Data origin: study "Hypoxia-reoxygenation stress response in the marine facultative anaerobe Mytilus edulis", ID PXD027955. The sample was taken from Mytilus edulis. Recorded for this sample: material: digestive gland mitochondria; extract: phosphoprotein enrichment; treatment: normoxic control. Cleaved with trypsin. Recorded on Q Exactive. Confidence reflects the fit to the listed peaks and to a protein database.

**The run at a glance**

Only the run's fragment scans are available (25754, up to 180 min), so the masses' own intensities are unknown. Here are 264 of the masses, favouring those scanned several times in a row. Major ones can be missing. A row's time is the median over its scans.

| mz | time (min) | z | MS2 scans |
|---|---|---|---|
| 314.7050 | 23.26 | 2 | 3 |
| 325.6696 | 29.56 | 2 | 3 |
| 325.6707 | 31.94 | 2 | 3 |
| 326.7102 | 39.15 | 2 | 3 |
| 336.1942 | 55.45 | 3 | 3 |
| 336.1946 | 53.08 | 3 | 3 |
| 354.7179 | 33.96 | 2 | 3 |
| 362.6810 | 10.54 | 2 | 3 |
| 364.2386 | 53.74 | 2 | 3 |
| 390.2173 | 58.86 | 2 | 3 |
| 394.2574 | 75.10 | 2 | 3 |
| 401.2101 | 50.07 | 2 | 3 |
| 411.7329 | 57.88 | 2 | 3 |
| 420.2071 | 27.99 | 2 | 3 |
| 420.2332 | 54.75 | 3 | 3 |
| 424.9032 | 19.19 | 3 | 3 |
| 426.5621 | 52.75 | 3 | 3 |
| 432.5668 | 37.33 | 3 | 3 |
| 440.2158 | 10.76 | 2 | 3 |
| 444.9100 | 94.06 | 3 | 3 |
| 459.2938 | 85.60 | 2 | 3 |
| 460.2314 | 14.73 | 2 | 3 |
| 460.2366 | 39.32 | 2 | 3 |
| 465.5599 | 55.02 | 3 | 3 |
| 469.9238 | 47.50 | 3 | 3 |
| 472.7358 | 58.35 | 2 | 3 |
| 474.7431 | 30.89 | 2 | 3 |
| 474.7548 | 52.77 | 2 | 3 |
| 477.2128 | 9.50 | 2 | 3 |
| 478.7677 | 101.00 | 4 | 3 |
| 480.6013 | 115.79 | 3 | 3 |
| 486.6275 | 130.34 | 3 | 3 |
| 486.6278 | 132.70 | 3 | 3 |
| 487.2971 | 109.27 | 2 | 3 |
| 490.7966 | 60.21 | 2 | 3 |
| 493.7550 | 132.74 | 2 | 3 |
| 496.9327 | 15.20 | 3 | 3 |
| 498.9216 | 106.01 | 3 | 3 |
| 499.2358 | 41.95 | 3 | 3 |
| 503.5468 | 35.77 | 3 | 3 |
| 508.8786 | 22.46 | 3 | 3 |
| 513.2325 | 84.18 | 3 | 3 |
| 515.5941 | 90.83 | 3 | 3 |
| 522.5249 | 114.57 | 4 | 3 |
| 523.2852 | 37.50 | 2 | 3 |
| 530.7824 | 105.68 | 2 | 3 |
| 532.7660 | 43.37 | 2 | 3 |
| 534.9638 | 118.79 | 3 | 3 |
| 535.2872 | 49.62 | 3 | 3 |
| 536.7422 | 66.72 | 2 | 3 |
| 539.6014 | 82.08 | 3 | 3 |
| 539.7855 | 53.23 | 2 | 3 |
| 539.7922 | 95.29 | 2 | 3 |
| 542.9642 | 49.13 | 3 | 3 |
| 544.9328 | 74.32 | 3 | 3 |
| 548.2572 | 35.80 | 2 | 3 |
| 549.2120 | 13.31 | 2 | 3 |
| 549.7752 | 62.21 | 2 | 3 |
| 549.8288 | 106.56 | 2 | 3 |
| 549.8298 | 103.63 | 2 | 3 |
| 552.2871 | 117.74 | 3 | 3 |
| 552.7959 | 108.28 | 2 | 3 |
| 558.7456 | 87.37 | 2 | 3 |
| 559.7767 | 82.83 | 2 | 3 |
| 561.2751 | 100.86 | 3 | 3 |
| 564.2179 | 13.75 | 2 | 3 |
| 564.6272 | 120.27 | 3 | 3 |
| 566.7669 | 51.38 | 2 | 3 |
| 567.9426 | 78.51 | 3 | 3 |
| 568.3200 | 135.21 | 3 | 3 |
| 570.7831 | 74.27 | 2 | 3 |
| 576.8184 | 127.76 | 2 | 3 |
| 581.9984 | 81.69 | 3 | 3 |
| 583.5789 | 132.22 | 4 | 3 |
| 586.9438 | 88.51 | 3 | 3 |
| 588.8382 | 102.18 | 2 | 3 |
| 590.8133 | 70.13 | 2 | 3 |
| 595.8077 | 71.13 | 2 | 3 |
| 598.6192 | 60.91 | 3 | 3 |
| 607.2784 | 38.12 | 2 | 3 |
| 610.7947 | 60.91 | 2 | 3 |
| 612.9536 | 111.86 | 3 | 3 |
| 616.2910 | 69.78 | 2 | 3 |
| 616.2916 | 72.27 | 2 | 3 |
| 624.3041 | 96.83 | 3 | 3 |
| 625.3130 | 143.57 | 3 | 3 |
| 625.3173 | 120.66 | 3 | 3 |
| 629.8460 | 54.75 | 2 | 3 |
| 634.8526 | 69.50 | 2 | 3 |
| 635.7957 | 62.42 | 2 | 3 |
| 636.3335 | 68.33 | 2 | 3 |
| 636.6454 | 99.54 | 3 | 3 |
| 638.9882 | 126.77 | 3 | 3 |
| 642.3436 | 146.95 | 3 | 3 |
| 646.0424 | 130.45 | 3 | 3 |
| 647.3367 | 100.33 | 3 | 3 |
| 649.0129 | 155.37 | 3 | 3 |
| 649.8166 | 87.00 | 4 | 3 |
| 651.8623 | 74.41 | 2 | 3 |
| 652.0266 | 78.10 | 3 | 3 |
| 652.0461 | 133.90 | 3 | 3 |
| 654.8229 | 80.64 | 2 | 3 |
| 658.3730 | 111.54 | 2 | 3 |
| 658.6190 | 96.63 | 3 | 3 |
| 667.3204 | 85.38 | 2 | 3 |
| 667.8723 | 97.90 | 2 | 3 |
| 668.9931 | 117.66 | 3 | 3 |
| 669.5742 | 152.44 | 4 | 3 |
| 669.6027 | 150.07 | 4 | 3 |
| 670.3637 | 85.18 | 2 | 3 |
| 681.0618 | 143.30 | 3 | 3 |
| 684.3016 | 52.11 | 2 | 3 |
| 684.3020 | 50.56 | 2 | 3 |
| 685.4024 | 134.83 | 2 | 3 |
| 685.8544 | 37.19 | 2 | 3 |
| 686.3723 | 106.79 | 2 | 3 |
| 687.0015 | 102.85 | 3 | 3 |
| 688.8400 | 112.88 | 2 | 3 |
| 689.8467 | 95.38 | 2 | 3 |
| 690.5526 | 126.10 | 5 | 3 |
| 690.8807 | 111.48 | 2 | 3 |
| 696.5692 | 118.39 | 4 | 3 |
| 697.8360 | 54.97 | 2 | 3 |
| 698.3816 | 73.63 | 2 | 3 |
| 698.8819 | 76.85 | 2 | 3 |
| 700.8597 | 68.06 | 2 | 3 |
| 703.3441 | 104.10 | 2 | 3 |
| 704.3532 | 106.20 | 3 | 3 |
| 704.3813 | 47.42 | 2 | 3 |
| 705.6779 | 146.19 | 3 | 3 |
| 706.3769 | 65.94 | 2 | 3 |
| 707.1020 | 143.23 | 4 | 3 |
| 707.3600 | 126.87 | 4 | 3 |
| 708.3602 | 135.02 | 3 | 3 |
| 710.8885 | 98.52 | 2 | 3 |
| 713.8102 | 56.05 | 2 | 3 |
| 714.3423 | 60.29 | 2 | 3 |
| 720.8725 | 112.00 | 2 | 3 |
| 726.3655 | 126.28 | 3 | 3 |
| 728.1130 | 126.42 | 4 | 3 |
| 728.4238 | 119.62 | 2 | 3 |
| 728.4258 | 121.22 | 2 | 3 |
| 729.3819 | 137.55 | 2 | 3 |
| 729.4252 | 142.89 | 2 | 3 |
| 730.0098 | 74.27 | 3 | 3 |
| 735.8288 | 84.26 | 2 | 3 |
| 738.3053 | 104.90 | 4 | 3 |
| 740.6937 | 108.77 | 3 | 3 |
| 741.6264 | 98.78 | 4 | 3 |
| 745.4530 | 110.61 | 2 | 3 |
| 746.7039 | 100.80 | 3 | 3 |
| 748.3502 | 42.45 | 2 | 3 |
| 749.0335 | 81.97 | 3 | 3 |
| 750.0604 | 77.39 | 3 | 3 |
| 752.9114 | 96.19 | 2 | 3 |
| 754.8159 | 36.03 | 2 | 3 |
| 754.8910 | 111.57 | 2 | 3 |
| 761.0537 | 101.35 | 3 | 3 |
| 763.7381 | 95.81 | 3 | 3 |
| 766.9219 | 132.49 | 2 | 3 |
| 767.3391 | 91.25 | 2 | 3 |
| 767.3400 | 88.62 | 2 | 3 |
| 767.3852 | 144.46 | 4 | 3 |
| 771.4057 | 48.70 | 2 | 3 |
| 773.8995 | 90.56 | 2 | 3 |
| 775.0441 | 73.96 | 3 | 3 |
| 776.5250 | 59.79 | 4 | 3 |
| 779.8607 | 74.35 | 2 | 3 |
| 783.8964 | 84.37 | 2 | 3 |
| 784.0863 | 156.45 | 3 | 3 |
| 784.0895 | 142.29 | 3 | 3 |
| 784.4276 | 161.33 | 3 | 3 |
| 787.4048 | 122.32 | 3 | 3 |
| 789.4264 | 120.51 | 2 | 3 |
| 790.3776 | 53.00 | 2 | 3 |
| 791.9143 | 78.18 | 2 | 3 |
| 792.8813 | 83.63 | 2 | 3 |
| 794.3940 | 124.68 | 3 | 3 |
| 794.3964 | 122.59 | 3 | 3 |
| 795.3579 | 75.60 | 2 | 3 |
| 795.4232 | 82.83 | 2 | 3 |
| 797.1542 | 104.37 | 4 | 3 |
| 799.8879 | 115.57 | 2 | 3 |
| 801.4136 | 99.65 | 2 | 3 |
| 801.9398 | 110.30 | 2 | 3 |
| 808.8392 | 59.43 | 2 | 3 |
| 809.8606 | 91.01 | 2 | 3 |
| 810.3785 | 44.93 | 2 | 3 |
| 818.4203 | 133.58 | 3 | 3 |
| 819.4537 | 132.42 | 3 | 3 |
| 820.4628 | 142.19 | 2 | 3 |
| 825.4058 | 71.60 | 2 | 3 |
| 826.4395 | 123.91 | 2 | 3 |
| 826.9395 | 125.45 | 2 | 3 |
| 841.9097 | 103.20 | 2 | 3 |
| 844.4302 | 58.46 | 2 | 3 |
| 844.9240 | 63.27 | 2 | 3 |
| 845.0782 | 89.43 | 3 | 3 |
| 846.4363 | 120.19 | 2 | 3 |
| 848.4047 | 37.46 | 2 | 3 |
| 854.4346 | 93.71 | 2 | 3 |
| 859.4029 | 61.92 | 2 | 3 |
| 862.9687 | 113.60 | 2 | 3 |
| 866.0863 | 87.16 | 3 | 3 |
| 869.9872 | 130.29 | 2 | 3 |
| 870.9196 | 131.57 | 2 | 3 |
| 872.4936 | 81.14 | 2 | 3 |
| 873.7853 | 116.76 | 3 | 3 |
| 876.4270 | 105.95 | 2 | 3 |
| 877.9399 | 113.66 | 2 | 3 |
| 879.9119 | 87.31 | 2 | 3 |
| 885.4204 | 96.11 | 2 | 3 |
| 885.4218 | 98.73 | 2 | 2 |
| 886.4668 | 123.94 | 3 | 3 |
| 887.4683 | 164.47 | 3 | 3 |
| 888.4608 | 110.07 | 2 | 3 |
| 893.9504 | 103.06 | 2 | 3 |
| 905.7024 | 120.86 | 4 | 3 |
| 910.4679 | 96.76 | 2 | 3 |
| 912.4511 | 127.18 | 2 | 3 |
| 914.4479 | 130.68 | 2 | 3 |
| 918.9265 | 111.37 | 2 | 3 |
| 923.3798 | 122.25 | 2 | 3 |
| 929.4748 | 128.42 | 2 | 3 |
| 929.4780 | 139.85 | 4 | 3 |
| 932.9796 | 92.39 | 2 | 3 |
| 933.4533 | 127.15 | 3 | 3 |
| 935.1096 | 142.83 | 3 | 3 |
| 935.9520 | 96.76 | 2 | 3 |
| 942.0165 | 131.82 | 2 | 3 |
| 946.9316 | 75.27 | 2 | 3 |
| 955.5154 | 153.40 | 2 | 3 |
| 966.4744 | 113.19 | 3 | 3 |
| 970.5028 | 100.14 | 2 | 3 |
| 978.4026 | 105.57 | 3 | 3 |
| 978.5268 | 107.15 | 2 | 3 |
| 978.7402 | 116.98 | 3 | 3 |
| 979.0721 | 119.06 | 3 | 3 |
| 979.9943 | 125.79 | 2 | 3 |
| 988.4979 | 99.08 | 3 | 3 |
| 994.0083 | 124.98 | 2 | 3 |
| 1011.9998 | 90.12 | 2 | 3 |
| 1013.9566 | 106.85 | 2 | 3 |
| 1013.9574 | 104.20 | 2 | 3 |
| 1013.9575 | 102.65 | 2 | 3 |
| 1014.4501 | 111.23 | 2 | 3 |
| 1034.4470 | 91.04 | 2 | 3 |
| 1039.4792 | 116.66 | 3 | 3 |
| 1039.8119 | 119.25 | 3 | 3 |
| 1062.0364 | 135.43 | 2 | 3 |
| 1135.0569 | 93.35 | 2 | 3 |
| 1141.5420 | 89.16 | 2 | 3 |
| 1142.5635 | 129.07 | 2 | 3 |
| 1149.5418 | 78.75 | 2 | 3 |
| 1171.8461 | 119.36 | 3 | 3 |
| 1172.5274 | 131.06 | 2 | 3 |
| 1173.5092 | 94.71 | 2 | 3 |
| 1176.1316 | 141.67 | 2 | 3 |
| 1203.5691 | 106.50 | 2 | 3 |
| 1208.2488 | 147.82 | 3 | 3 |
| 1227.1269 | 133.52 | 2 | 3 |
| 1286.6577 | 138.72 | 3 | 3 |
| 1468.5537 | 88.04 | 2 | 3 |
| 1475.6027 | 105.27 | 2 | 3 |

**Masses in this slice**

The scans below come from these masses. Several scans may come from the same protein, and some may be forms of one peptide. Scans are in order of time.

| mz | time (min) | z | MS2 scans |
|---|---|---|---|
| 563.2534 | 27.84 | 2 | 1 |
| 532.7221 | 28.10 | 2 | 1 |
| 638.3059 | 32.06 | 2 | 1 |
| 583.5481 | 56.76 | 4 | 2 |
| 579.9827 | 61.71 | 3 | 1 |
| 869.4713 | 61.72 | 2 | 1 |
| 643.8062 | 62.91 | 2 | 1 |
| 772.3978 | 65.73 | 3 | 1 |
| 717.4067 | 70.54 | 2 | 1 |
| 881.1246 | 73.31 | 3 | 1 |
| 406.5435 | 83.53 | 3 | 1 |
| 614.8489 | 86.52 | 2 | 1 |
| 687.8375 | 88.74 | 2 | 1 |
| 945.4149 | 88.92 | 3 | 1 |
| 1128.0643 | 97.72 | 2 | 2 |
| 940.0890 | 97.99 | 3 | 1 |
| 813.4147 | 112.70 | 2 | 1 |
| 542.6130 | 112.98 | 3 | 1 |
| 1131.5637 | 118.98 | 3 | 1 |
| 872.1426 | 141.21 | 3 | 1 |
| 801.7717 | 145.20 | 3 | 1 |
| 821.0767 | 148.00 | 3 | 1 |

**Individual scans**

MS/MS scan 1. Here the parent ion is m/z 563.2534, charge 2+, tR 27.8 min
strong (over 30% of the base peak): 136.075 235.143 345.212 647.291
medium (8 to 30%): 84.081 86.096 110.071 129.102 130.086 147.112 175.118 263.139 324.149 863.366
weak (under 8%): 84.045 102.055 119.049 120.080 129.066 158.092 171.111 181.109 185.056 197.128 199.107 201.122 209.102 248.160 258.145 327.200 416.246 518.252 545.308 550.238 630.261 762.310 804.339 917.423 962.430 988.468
ID: YVTDPSC(+57.02)QR (confidence 0.99)
Protein: Uncharacterized protein (MEDL_16625, A0A8S3QZ54)
Annotated peaks:
- 175.118: y1
- 550.238: y4
- 647.291: y5
- 324.149: y5(2+)
- 762.310: y6
- 863.366: y7
- 962.430: y8
- 263.139: b2
- 158.092: y1-17
- 630.261: y5-17
- 235.143: a2
- 201.122: internal-VT
- 84.045: Q-17 immonium
- 136.075: Y immonium

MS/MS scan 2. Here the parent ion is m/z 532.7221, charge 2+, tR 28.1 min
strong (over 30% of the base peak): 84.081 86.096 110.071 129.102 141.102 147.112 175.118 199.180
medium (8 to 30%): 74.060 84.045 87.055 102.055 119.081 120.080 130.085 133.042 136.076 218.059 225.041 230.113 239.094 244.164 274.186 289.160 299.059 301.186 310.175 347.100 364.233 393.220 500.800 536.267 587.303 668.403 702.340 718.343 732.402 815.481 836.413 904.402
ID: C(+57.02)GEMGHFAR (confidence 0.99)
Protein: Uncharacterized protein (MEDL_36151, A0A8S3SPZ7)
Annotated peaks:
- 175.118: y1
- 393.220: y3
- 587.303: y5
- 718.343: y6
- 904.402: y8
- 218.059: b2
- 347.100: b3
- 133.042: a1
- 84.045: E-18 immonium
- 102.055: E immonium
- 110.071: H immonium
- 120.080: F immonium

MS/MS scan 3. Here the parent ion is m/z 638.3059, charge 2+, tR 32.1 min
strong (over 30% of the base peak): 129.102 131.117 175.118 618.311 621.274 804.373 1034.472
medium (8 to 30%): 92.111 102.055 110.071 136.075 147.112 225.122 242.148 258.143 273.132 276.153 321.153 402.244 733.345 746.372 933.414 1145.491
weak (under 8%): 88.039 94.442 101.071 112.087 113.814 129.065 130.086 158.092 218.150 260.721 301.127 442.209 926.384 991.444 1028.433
ID: LQTEADSEVQR (confidence 0.90)
Protein: Cilia- and flagella-associated protein 43 (MEDL_49346, A0A8S3TTM5)
Annotated peaks:
- 175.118: y1
- 402.244: y3
- 618.311: y5
- 733.345: y6
- 804.373: y7
- 933.414: y8
- 1034.472: y9
- 242.148: b2
- 158.092: y1-17
- 1145.491: y10-17
- 225.122: b2-17
- 88.039: D immonium
- 101.071: Q immonium
- 102.055: E immonium
- 112.087: R-17 immonium

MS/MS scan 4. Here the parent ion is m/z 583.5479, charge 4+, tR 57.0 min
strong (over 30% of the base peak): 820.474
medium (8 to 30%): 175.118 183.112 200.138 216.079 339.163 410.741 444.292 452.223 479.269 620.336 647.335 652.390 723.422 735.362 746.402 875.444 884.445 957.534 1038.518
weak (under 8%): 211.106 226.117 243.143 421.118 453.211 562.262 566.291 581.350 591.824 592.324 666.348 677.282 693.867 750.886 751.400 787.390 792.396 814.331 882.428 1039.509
ID: QVQNITM(+15.99)NFGPQHPAAHGVLR (confidence 0.99)
Protein: Complex I-49kD (MEDL_26464, A0A8S3RW55)
Annotated peaks:
- 175.118: y1
- 444.292: y4
- 581.350: y5
- 652.390: y6
- 723.422: y7
- 820.474: y8
- 410.741: y8(2+)
- 957.534: y9
- 479.269: y9(2+)
- 591.824: y11(2+)
- 620.336: y12(2+)
- 693.867: y13(2+)
- 750.886: y14(2+)
- 211.106: b2-17
- 339.163: b3-17
- 452.223: b4-18
- 453.211: b4-17
- 566.291: b5-17
- 666.348: b6-18
- 200.138: a2
- 226.117: internal-PQ
- 592.324: y11(2+)+i

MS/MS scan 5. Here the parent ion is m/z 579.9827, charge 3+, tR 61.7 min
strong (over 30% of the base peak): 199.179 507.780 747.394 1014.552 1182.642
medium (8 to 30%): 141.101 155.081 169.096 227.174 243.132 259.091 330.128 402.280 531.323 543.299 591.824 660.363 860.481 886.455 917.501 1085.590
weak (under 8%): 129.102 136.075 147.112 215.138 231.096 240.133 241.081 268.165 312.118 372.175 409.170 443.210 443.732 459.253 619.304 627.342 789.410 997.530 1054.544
ID: IIEEAPAPGLSEEVRK (confidence 0.99)
Protein: E6.4.1.4A (MEDL_48741, A0A8S3TR18)
Annotated peaks:
- 147.112: y1
- 402.280: y3
- 531.323: y4
- 660.363: y5
- 747.394: y6
- 860.481: y7
- 917.501: y8
- 459.253: y8(2+)
- 1014.552: y9
- 507.780: y9(2+)
- 1085.590: y10
- 543.299: y10(2+)
- 1182.642: y11
- 591.824: y11(2+)
- 627.342: y12(2+)
- 227.174: b2
- 129.102: y1-18
- 997.530: y9-17
- 199.179: a2
- 141.101: internal-AP-28
- 155.081: internal-PG
- 169.096: internal-AP
- 215.138: internal-IE-28
- 231.096: internal-EE-28
- 240.133: internal-APA
- 241.081: internal-EE-18
- 243.132: internal-IE
- 259.091: internal-EE
- 268.165: internal-PGL
- 312.118: internal-EEA-18
- 330.128: internal-EEA
- 372.175: internal-IEE
- 443.210: internal-IEEA

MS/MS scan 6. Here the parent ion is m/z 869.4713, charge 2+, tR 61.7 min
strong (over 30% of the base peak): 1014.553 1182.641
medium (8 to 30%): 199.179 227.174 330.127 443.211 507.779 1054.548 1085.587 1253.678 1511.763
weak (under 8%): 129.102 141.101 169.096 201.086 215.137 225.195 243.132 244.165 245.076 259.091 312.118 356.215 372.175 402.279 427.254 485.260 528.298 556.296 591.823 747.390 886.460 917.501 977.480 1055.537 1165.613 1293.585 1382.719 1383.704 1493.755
Same neutral mass as scan 5, in a different charge state and at about the same time. Shared peaks include scan 5's y3, y6, y8, y9, y9(2+), y10, y11 and y11(2+).
ID: IIEEAPAPGLSEEVRK (confidence 0.99)
Protein: E6.4.1.4A (MEDL_48741, A0A8S3TR18)
Annotated peaks:
- 402.279: y3
- 747.390: y6
- 917.501: y8
- 1014.553: y9
- 507.779: y9(2+)
- 1085.587: y10
- 1182.641: y11
- 591.823: y11(2+)
- 1253.678: y12
- 1382.719: y13
- 1511.763: y14
- 227.174: b2
- 356.215: b3
- 485.260: b4
- 556.296: b5
- 129.102: y1-18
- 1165.613: y11-17
- 1493.755: y14-18
- 199.179: a2
- 528.298: a5
- 141.101: internal-AP-28
- 169.096: internal-AP
- 201.086: internal-EA
- 215.137: internal-IE-28
- 243.132: internal-IE
- 259.091: internal-EE
- 312.118: internal-EEA-18
- 330.127: internal-EEA
- 372.175: internal-IEE
- 443.211: internal-IEEA

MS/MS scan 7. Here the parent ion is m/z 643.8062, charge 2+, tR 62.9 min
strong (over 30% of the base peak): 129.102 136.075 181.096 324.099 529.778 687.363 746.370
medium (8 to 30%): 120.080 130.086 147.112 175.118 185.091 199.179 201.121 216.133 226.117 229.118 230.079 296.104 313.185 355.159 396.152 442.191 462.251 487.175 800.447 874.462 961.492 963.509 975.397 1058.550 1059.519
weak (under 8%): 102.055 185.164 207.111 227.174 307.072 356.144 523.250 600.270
ID: YC(+57.02)YLPQESVK (confidence 0.99)
Protein: HLCS (MEDL_61781, A0A8S3V5V8)
Annotated peaks:
- 147.112: y1
- 462.251: y4
- 687.363: y6
- 800.447: y7
- 963.509: y8
- 324.099: b2
- 129.102: y1-18
- 130.086: y1-17
- 296.104: a2
- 226.117: internal-PQ
- 355.159: internal-PQE
- 442.191: internal-PQES
- 102.055: E immonium
- 136.075: Y immonium
Likely co-fragmented peptide: LDPSKPEEMIK [z=2] - b2 229.118, y6 746.370, y7 874.462, y8 961.492, y9 1058.550

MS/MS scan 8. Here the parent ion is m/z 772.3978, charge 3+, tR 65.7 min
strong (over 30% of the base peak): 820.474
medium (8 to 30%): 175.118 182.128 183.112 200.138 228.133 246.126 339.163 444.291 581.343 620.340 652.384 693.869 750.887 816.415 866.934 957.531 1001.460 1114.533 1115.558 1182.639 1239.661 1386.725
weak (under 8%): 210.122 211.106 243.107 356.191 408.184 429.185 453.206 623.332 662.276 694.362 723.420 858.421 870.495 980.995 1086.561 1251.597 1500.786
Against scan 4, this peptide measures about 15.99 Da lighter. Shared peaks include that scan's y5, y6, y7, y8, y9, y12(2+), y13(2+) and y14(2+).
ID: QVQNITMNFGPQHPAAHGVLR (confidence 0.99)
Protein: Complex I-49kD (MEDL_26464, A0A8S3RW55)
Annotated peaks:
- 175.118: y1
- 444.291: y4
- 581.343: y5
- 652.384: y6
- 723.420: y7
- 820.474: y8
- 957.531: y9
- 1182.639: y11
- 1239.661: y12
- 620.340: y12(2+)
- 1386.725: y13
- 693.869: y13(2+)
- 1500.786: y14
- 750.887: y14(2+)
- 816.415: y15(2+)
- 866.934: y16(2+)
- 228.133: b2
- 356.191: b3
- 858.421: y16-17(2+)
- 210.122: b2-18
- 211.106: b2-17
- 339.163: b3-17
- 453.206: b4-17
- 200.138: a2
- 243.107: internal-QN

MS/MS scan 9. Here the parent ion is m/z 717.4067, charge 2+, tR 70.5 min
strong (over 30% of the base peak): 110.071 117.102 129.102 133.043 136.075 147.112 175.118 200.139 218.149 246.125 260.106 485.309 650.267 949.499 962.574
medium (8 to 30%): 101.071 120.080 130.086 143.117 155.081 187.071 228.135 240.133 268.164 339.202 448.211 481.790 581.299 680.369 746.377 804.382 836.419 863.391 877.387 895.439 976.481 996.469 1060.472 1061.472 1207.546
ID: EGVSVHQVLPGIAK (confidence 0.90)
Protein: RDH13 (MEDL_62966, A0A8S3VAZ7)
Annotated peaks:
- 147.112: y1
- 218.149: y2
- 485.309: y5
- 962.574: y9
- 481.790: y9(2+)
- 187.071: b2
- 836.419: b8
- 949.499: b9
- 129.102: y1-18
- 130.086: y1-17
- 200.139: y2-18
- 268.164: internal-LPG
- 339.202: internal-PGIA
- 101.071: Q immonium
- 110.071: H immonium

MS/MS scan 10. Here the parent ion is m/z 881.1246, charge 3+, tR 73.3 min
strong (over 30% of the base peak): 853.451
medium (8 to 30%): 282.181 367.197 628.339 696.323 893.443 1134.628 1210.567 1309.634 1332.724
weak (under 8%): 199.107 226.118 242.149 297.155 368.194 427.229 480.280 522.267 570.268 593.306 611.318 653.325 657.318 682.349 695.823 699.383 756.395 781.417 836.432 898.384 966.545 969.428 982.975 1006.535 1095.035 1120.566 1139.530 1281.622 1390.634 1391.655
ID: LQDGDKPAGEAGAVPTPAIPGAPAQANK (confidence 0.90)
Protein: Eukaryotic translation initiation factor 3 subunit G (MEDL_42661, A0A8S3T8U1)
Annotated peaks:
- 628.339: y6
- 699.383: y7
- 756.395: y8
- 853.451: y9
- 427.229: y9(2+)
- 1134.628: y12
- 1332.724: y14
- 242.149: b2
- 657.318: b6
- 1139.530: b12
- 570.268: b12(2+)
- 1210.567: b13
- 1309.634: b14
- 611.318: y6-17
- 682.349: y7-17
- 199.107: internal-PT
- 226.118: internal-PAG
- 282.181: internal-PAI
- 297.155: internal-PAQ
- 367.197: internal-PTPA
- 368.194: internal-APAQ
- 480.280: internal-PTPAI
- 522.267: internal-PGAPAQ

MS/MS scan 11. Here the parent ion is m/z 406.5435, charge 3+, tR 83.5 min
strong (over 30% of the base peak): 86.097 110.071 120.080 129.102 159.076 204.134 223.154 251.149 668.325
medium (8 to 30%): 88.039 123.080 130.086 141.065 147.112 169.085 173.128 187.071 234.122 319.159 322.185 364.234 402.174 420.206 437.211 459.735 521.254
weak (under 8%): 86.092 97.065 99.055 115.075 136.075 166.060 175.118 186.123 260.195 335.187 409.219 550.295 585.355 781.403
ID: DALHIFTTDGK (confidence 0.99)
Protein: E6.4.1.4A (MEDL_48741, A0A8S3TR18)
Annotated peaks:
- 147.112: y1
- 204.134: y2
- 319.159: y3
- 420.206: y4
- 521.254: y5
- 668.325: y6
- 781.403: y7
- 459.735: y8(2+)
- 187.071: b2
- 437.211: b4
- 550.295: b5
- 129.102: y1-18
- 130.086: y1-17
- 186.123: y2-18
- 88.039: a1
- 159.076: a2
- 409.219: a4
- 223.154: internal-LH-28
- 251.149: internal-LH
- 322.185: internal-ALH
- 364.234: internal-LHI
- 86.097: L/I immonium
- 110.071: H immonium
- 120.080: F immonium

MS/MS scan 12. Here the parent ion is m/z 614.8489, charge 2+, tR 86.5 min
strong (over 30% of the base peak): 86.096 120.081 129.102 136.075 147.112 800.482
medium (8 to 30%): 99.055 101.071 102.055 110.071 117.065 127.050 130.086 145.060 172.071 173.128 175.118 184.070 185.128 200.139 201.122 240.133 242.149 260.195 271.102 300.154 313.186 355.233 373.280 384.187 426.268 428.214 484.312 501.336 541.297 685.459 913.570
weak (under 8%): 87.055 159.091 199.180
ID: GSGNLDAIQLIK (confidence 0.99)
Protein: T-complex protein 1 subunit beta (MEDL_12090, A0A8S3QKL6)
Annotated peaks:
- 147.112: y1
- 260.195: y2
- 373.280: y3
- 501.336: y4
- 685.459: y6
- 800.482: y7
- 913.570: y8
- 145.060: b2
- 129.102: y1-18
- 130.086: y1-17
- 484.312: y4-17
- 127.050: b2-18
- 184.070: b3-18
- 117.065: a2
- 172.071: internal-GN
- 185.128: internal-AI
- 242.149: internal-IQ
- 300.154: internal-LDA
- 313.186: internal-AIQ
- 355.233: internal-IQL
- 426.268: internal-AIQL
- 428.214: internal-DAIQ
- 86.096: L/I immonium
- 87.055: N immonium
- 101.071: Q immonium

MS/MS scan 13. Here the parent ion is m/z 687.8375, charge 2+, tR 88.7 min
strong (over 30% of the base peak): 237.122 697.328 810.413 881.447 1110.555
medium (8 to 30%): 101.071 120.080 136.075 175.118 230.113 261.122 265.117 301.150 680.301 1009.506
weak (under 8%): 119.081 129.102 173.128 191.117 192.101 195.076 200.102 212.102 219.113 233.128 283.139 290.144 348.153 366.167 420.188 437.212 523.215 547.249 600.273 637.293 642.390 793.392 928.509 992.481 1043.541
ID: TYTQALPYFDR (confidence 0.99)
Protein: Complex I-49kD (MEDL_26464, A0A8S3RW55)
Annotated peaks:
- 175.118: y1
- 290.144: y2
- 437.212: y3
- 600.273: y4
- 697.328: y5
- 810.413: y6
- 881.447: y7
- 1009.506: y8
- 1110.555: y9
- 265.117: b2
- 366.167: b3
- 420.188: y3-17
- 680.301: y5-17
- 793.392: y6-17
- 992.481: y8-17
- 348.153: b3-18
- 547.249: b5-18
- 237.122: a2
- 200.102: internal-QA
- 212.102: internal-TQ-18
- 230.113: internal-TQ
- 233.128: internal-PY-28
- 261.122: internal-PY
- 283.139: internal-TQA-18
- 301.150: internal-TQA
- 523.215: internal-PYFD
- 101.071: Q immonium
- 120.080: F immonium
- 136.075: Y immonium

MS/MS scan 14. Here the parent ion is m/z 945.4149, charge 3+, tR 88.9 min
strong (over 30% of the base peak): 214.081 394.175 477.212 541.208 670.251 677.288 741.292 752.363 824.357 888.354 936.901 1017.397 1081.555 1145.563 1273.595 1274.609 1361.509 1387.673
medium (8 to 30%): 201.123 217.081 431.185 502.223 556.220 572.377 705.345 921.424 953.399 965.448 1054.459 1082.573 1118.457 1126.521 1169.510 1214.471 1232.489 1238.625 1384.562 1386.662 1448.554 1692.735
ID: SSGAQAIHPGYGFLSENTEFAEM(+15.99)C(+57.02)SK (confidence 0.99)
Protein: E6.4.1.4A (MEDL_48741, A0A8S3TR18)
Annotated peaks:
- 394.175: y3
- 541.208: y4
- 670.251: y5
- 741.292: y6
- 888.354: y7
- 1017.397: y8
- 1118.457: y9
- 1232.489: y10
- 1361.509: y11
- 1448.554: y12
- 431.185: b5
- 502.223: b6
- 752.363: b8
- 1126.521: b12
- 1273.595: b13
- 1386.662: b14
- 477.212: y4-64
- 677.288: y6-64
- 824.357: y7-64
- 953.399: y8-64
- 1214.471: y10-18
- 1384.562: y12-64
- 214.081: b3-18
- 201.123: internal-LS
- 217.081: internal-SE
- 1274.609: b13+i

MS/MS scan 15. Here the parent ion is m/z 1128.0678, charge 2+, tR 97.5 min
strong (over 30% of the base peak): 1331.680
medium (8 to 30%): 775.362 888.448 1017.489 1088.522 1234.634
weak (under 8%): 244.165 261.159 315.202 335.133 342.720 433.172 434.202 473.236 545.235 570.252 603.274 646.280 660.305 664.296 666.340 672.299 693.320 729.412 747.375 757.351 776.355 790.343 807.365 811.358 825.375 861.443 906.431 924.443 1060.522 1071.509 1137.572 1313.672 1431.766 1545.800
ID: LFTEGYNVPPGSTYTAIEAPK (confidence 0.90)
Protein: Complex I-49kD (MEDL_26464, A0A8S3RW55)
Annotated peaks:
- 244.165: y2
- 315.202: y3
- 729.412: y7
- 1137.572: y11
- 1234.634: y12
- 1331.680: y13
- 666.340: y13(2+)
- 261.159: b2
- 825.375: b7
- 924.443: b8
- 1313.672: y13-18
- 473.236: b4-18
- 693.320: b6-18
- 807.365: b7-18
- 906.431: b8-18
- 335.133: internal-GYN
- 434.202: internal-GYNV
- 603.274: internal-PPGSTY

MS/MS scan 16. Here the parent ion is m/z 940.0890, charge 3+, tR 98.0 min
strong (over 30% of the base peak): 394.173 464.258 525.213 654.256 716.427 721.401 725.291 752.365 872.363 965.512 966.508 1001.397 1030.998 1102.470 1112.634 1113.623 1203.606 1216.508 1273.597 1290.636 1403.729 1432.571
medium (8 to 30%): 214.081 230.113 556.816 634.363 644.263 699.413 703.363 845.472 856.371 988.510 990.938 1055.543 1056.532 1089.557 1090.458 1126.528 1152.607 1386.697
Compared with scan 14, the neutral mass is about 15.98 Da lighter. The peaks in common include that scan's b8, b12, b13 and y3. Moved by the same mass: scan 14's y7 to 872.363, y8 to 1001.397, y9 to 1102.470, y10 to 1216.508, y12 to 1432.571.
ID: SSGAQAIHPGYGFLSENTEFAEMC(+57.02)SK (confidence 0.90)
Protein: E6.4.1.4A (MEDL_48741, A0A8S3TR18)
Annotated peaks:
- 394.173: y3
- 525.213: y4
- 654.256: y5
- 725.291: y6
- 872.363: y7
- 1001.397: y8
- 1102.470: y9
- 1216.508: y10
- 1432.571: y12
- 752.365: b8
- 1126.528: b12
- 1273.597: b13
- 1386.697: b14
- 214.081: b3-18

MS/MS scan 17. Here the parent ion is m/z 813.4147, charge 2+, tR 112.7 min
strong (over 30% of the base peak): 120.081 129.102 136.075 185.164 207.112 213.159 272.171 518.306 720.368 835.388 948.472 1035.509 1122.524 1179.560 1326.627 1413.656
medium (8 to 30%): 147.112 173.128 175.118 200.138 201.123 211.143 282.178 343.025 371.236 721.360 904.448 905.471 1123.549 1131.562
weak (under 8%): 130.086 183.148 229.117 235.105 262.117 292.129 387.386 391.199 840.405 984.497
ID: VISFGSSLDSDFVPR (confidence 0.99)
Protein: HLCS (MEDL_61781, A0A8S3V5V8)
Annotated peaks:
- 175.118: y1
- 272.171: y2
- 371.236: y3
- 518.306: y4
- 720.368: y6
- 835.388: y7
- 948.472: y8
- 1035.509: y9
- 1179.560: y11
- 1326.627: y12
- 1413.656: y13
- 213.159: b2
- 282.178: b3-18
- 185.164: a2
- 173.128: internal-IS-28
- 201.123: internal-IS
- 207.112: internal-SF-28
- 229.117: internal-LD
- 235.105: internal-SF
- 292.129: internal-SFG
- 120.081: F immonium

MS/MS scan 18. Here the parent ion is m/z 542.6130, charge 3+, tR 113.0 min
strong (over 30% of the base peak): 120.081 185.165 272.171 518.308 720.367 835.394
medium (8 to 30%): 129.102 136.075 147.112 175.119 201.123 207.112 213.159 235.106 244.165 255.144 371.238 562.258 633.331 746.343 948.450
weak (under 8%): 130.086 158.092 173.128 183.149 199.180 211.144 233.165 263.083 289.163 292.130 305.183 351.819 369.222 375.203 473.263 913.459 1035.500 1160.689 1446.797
Same neutral mass as scan 17, in a different charge state and at about the same time. Recurring here: scan 17's b2, y1, y2, y3, y4, y6, y7 and y9.
ID: VISFGSSLDSDFVPR (confidence 0.99)
Protein: HLCS (MEDL_61781, A0A8S3V5V8)
Annotated peaks:
- 175.119: y1
- 272.171: y2
- 371.238: y3
- 518.308: y4
- 633.331: y5
- 720.367: y6
- 835.394: y7
- 1035.500: y9
- 213.159: b2
- 158.092: y1-17
- 255.144: y2-17
- 185.165: a2
- 173.128: internal-IS-28
- 201.123: internal-IS
- 207.112: internal-SF-28
- 235.106: internal-SF
- 292.130: internal-SFG
- 120.081: F immonium

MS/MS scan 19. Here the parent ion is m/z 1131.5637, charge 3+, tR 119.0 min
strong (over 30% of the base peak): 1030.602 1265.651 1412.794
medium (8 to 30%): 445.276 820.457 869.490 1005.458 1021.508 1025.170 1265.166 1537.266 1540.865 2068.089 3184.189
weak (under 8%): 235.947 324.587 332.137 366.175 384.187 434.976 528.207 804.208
ID: unknown

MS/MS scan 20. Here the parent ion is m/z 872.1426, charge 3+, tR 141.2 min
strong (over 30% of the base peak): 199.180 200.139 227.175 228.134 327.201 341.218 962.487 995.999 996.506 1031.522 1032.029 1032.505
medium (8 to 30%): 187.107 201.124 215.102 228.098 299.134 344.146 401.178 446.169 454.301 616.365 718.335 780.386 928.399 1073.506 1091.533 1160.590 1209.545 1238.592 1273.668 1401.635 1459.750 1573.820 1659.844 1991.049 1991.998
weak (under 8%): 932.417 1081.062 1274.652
ID: IINLVAPAYSLGEIKWDDINLEK (confidence 0.99)
Protein: RDH13 (MEDL_62966, A0A8S3VAZ7)
Annotated peaks:
- 616.365: y5
- 1032.505: y8
- 1160.590: y9
- 1273.668: y10
- 1459.750: y12
- 1659.844: y14
- 1991.049: y17
- 995.999: y17(2+)
- 1031.522: y18(2+)
- 1081.062: y19(2+)
- 227.175: b2
- 341.218: b3
- 454.301: b4
- 199.180: a2
- 200.139: internal-IN-28
- 201.124: internal-SL
- 228.134: internal-IN
- 327.201: internal-NLV
- 344.146: internal-DDI
- 996.506: y17(2+)+i
- 1032.029: y18(2+)+i

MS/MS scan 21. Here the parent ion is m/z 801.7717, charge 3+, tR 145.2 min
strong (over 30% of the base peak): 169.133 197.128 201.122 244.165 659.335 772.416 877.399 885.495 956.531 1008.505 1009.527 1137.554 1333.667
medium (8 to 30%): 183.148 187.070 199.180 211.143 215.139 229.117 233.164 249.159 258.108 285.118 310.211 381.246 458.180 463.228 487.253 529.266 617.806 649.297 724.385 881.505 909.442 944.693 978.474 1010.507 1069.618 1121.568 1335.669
ID: LFPHEVADVEPVIALLTAQDPK as its M+1 isotope (confidence 0.99)
Protein: TBCD (MEDL_17852, A0A8S3R9D9)
Annotated peaks:
- 244.165: y2
- 487.253: y4
- 659.335: y6
- 772.416: y7
- 885.495: y8
- 956.531: y9
- 1069.618: y10
- 909.442: b8
- 1008.505: b9
- 1137.554: b10
- 617.806: b11(2+)
- 1333.667: b12
- 233.164: a2
- 169.133: internal-PV-28
- 187.070: internal-AD
- 197.128: internal-PV
- 201.122: internal-EV-28
- 215.139: internal-LT
- 229.117: internal-EV
- 310.211: internal-PVI
- 381.246: internal-PVIA
- 463.228: internal-PHEV

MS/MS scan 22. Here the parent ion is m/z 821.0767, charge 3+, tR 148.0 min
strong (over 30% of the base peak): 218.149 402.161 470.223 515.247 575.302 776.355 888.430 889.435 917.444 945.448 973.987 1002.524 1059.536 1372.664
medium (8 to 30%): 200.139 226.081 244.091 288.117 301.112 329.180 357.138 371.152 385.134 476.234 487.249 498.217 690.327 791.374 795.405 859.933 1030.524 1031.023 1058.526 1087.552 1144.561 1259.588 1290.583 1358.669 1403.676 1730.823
ID: TGENIIDEFRDLIGPTDVEEAK (confidence 0.99)
Protein: NME8 (MEDL_10408, A0A8S3QGN5)
Annotated peaks:
- 218.149: y2
- 476.234: y4
- 575.302: y5
- 690.327: y6
- 791.374: y7
- 888.430: y8
- 945.448: y9
- 1058.526: y10
- 795.405: y14(2+)
- 859.933: y15(2+)
- 917.444: y16(2+)
- 973.987: y17(2+)
- 1030.524: y18(2+)
- 1087.552: y19(2+)
- 288.117: b3
- 402.161: b4
- 515.247: b5
- 1290.583: b11
- 1403.676: b12
- 200.139: y2-18
- 329.180: y3-18
- 385.134: b4-17
- 498.217: b5-17
- 487.249: a5
- 226.081: internal-EN-18
- 244.091: internal-EN
- 301.112: internal-GEN
- 371.152: internal-GPTD
- 1031.023: y18(2+)+i

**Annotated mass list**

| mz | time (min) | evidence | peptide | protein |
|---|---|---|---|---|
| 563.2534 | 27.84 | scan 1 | YVTDPSC(+57.02)QR | Uncharacterized protein (A0A8S3QZ54) |
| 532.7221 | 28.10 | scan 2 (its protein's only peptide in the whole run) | C(+57.02)GEMGHFAR | Uncharacterized protein (A0A8S3SPZ7) (rests on one peptide) |
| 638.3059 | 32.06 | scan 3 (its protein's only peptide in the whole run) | LQTEADSEVQR | Cilia- and flagella-associated protein 43 (A0A8S3TTM5) (rests on one peptide) |
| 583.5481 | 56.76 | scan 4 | QVQNITM(+15.99)NFGPQHPAAHGVLR | Complex I-49kD (A0A8S3RW55) |
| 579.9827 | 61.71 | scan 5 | IIEEAPAPGLSEEVRK | E6.4.1.4A (A0A8S3TR18) |
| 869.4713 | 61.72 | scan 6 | IIEEAPAPGLSEEVRK | E6.4.1.4A (A0A8S3TR18) |
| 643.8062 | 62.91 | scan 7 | YC(+57.02)YLPQESVK | HLCS (A0A8S3V5V8) |
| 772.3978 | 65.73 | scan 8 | QVQNITMNFGPQHPAAHGVLR | Complex I-49kD (A0A8S3RW55) |
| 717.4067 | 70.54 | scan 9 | EGVSVHQVLPGIAK | RDH13 (A0A8S3VAZ7) |
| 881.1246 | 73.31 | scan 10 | LQDGDKPAGEAGAVPTPAIPGAPAQANK | Eukaryotic translation initiation factor 3 subunit G (A0A8S3T8U1) |
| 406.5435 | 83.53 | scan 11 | DALHIFTTDGK | E6.4.1.4A (A0A8S3TR18) |
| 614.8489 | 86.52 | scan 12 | GSGNLDAIQLIK | T-complex protein 1 subunit beta (A0A8S3QKL6) |
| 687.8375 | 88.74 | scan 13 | TYTQALPYFDR | Complex I-49kD (A0A8S3RW55) |
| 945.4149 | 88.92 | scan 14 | SSGAQAIHPGYGFLSENTEFAEM(+15.99)C(+57.02)SK | E6.4.1.4A (A0A8S3TR18) |
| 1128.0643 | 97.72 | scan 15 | LFTEGYNVPPGSTYTAIEAPK | Complex I-49kD (A0A8S3RW55) |
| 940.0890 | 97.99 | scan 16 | SSGAQAIHPGYGFLSENTEFAEMC(+57.02)SK | E6.4.1.4A (A0A8S3TR18) |
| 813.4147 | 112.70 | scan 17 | VISFGSSLDSDFVPR | HLCS (A0A8S3V5V8) |
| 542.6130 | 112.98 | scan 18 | VISFGSSLDSDFVPR | HLCS (A0A8S3V5V8) |
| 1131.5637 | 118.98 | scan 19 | not assigned | - |
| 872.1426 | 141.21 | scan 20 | IINLVAPAYSLGEIKWDDINLEK | RDH13 (A0A8S3VAZ7) |
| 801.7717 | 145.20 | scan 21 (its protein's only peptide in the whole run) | LFPHEVADVEPVIALLTAQDPK as its M+1 isotope | TBCD (A0A8S3R9D9) (rests on one peptide) |
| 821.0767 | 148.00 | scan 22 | TGENIIDEFRDLIGPTDVEEAK | NME8 (A0A8S3QGN5) |

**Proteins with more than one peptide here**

- Scans 4, 8, 13 and 15: 3 peptides of Complex I-49kD (MEDL_26464, A0A8S3RW55). These scans cover residues 9-29, 61-71 and 309-329 of its 388 residues.
- Scans 5, 6, 11, 14 and 16: 3 peptides of E6.4.1.4A (MEDL_48741, A0A8S3TR18). These scans cover residues 92-117, 258-273 and 588-598 of its 700 residues.
- Scans 7, 17 and 18: 2 peptides of HLCS (MEDL_61781, A0A8S3V5V8). These scans cover residues 331-345 and 372-381 of its 668 residues.
- Scans 9 and 20: 2 peptides of RDH13 (MEDL_62966, A0A8S3VAZ7). These scans cover residues 183-205 and 234-247 of its 339 residues.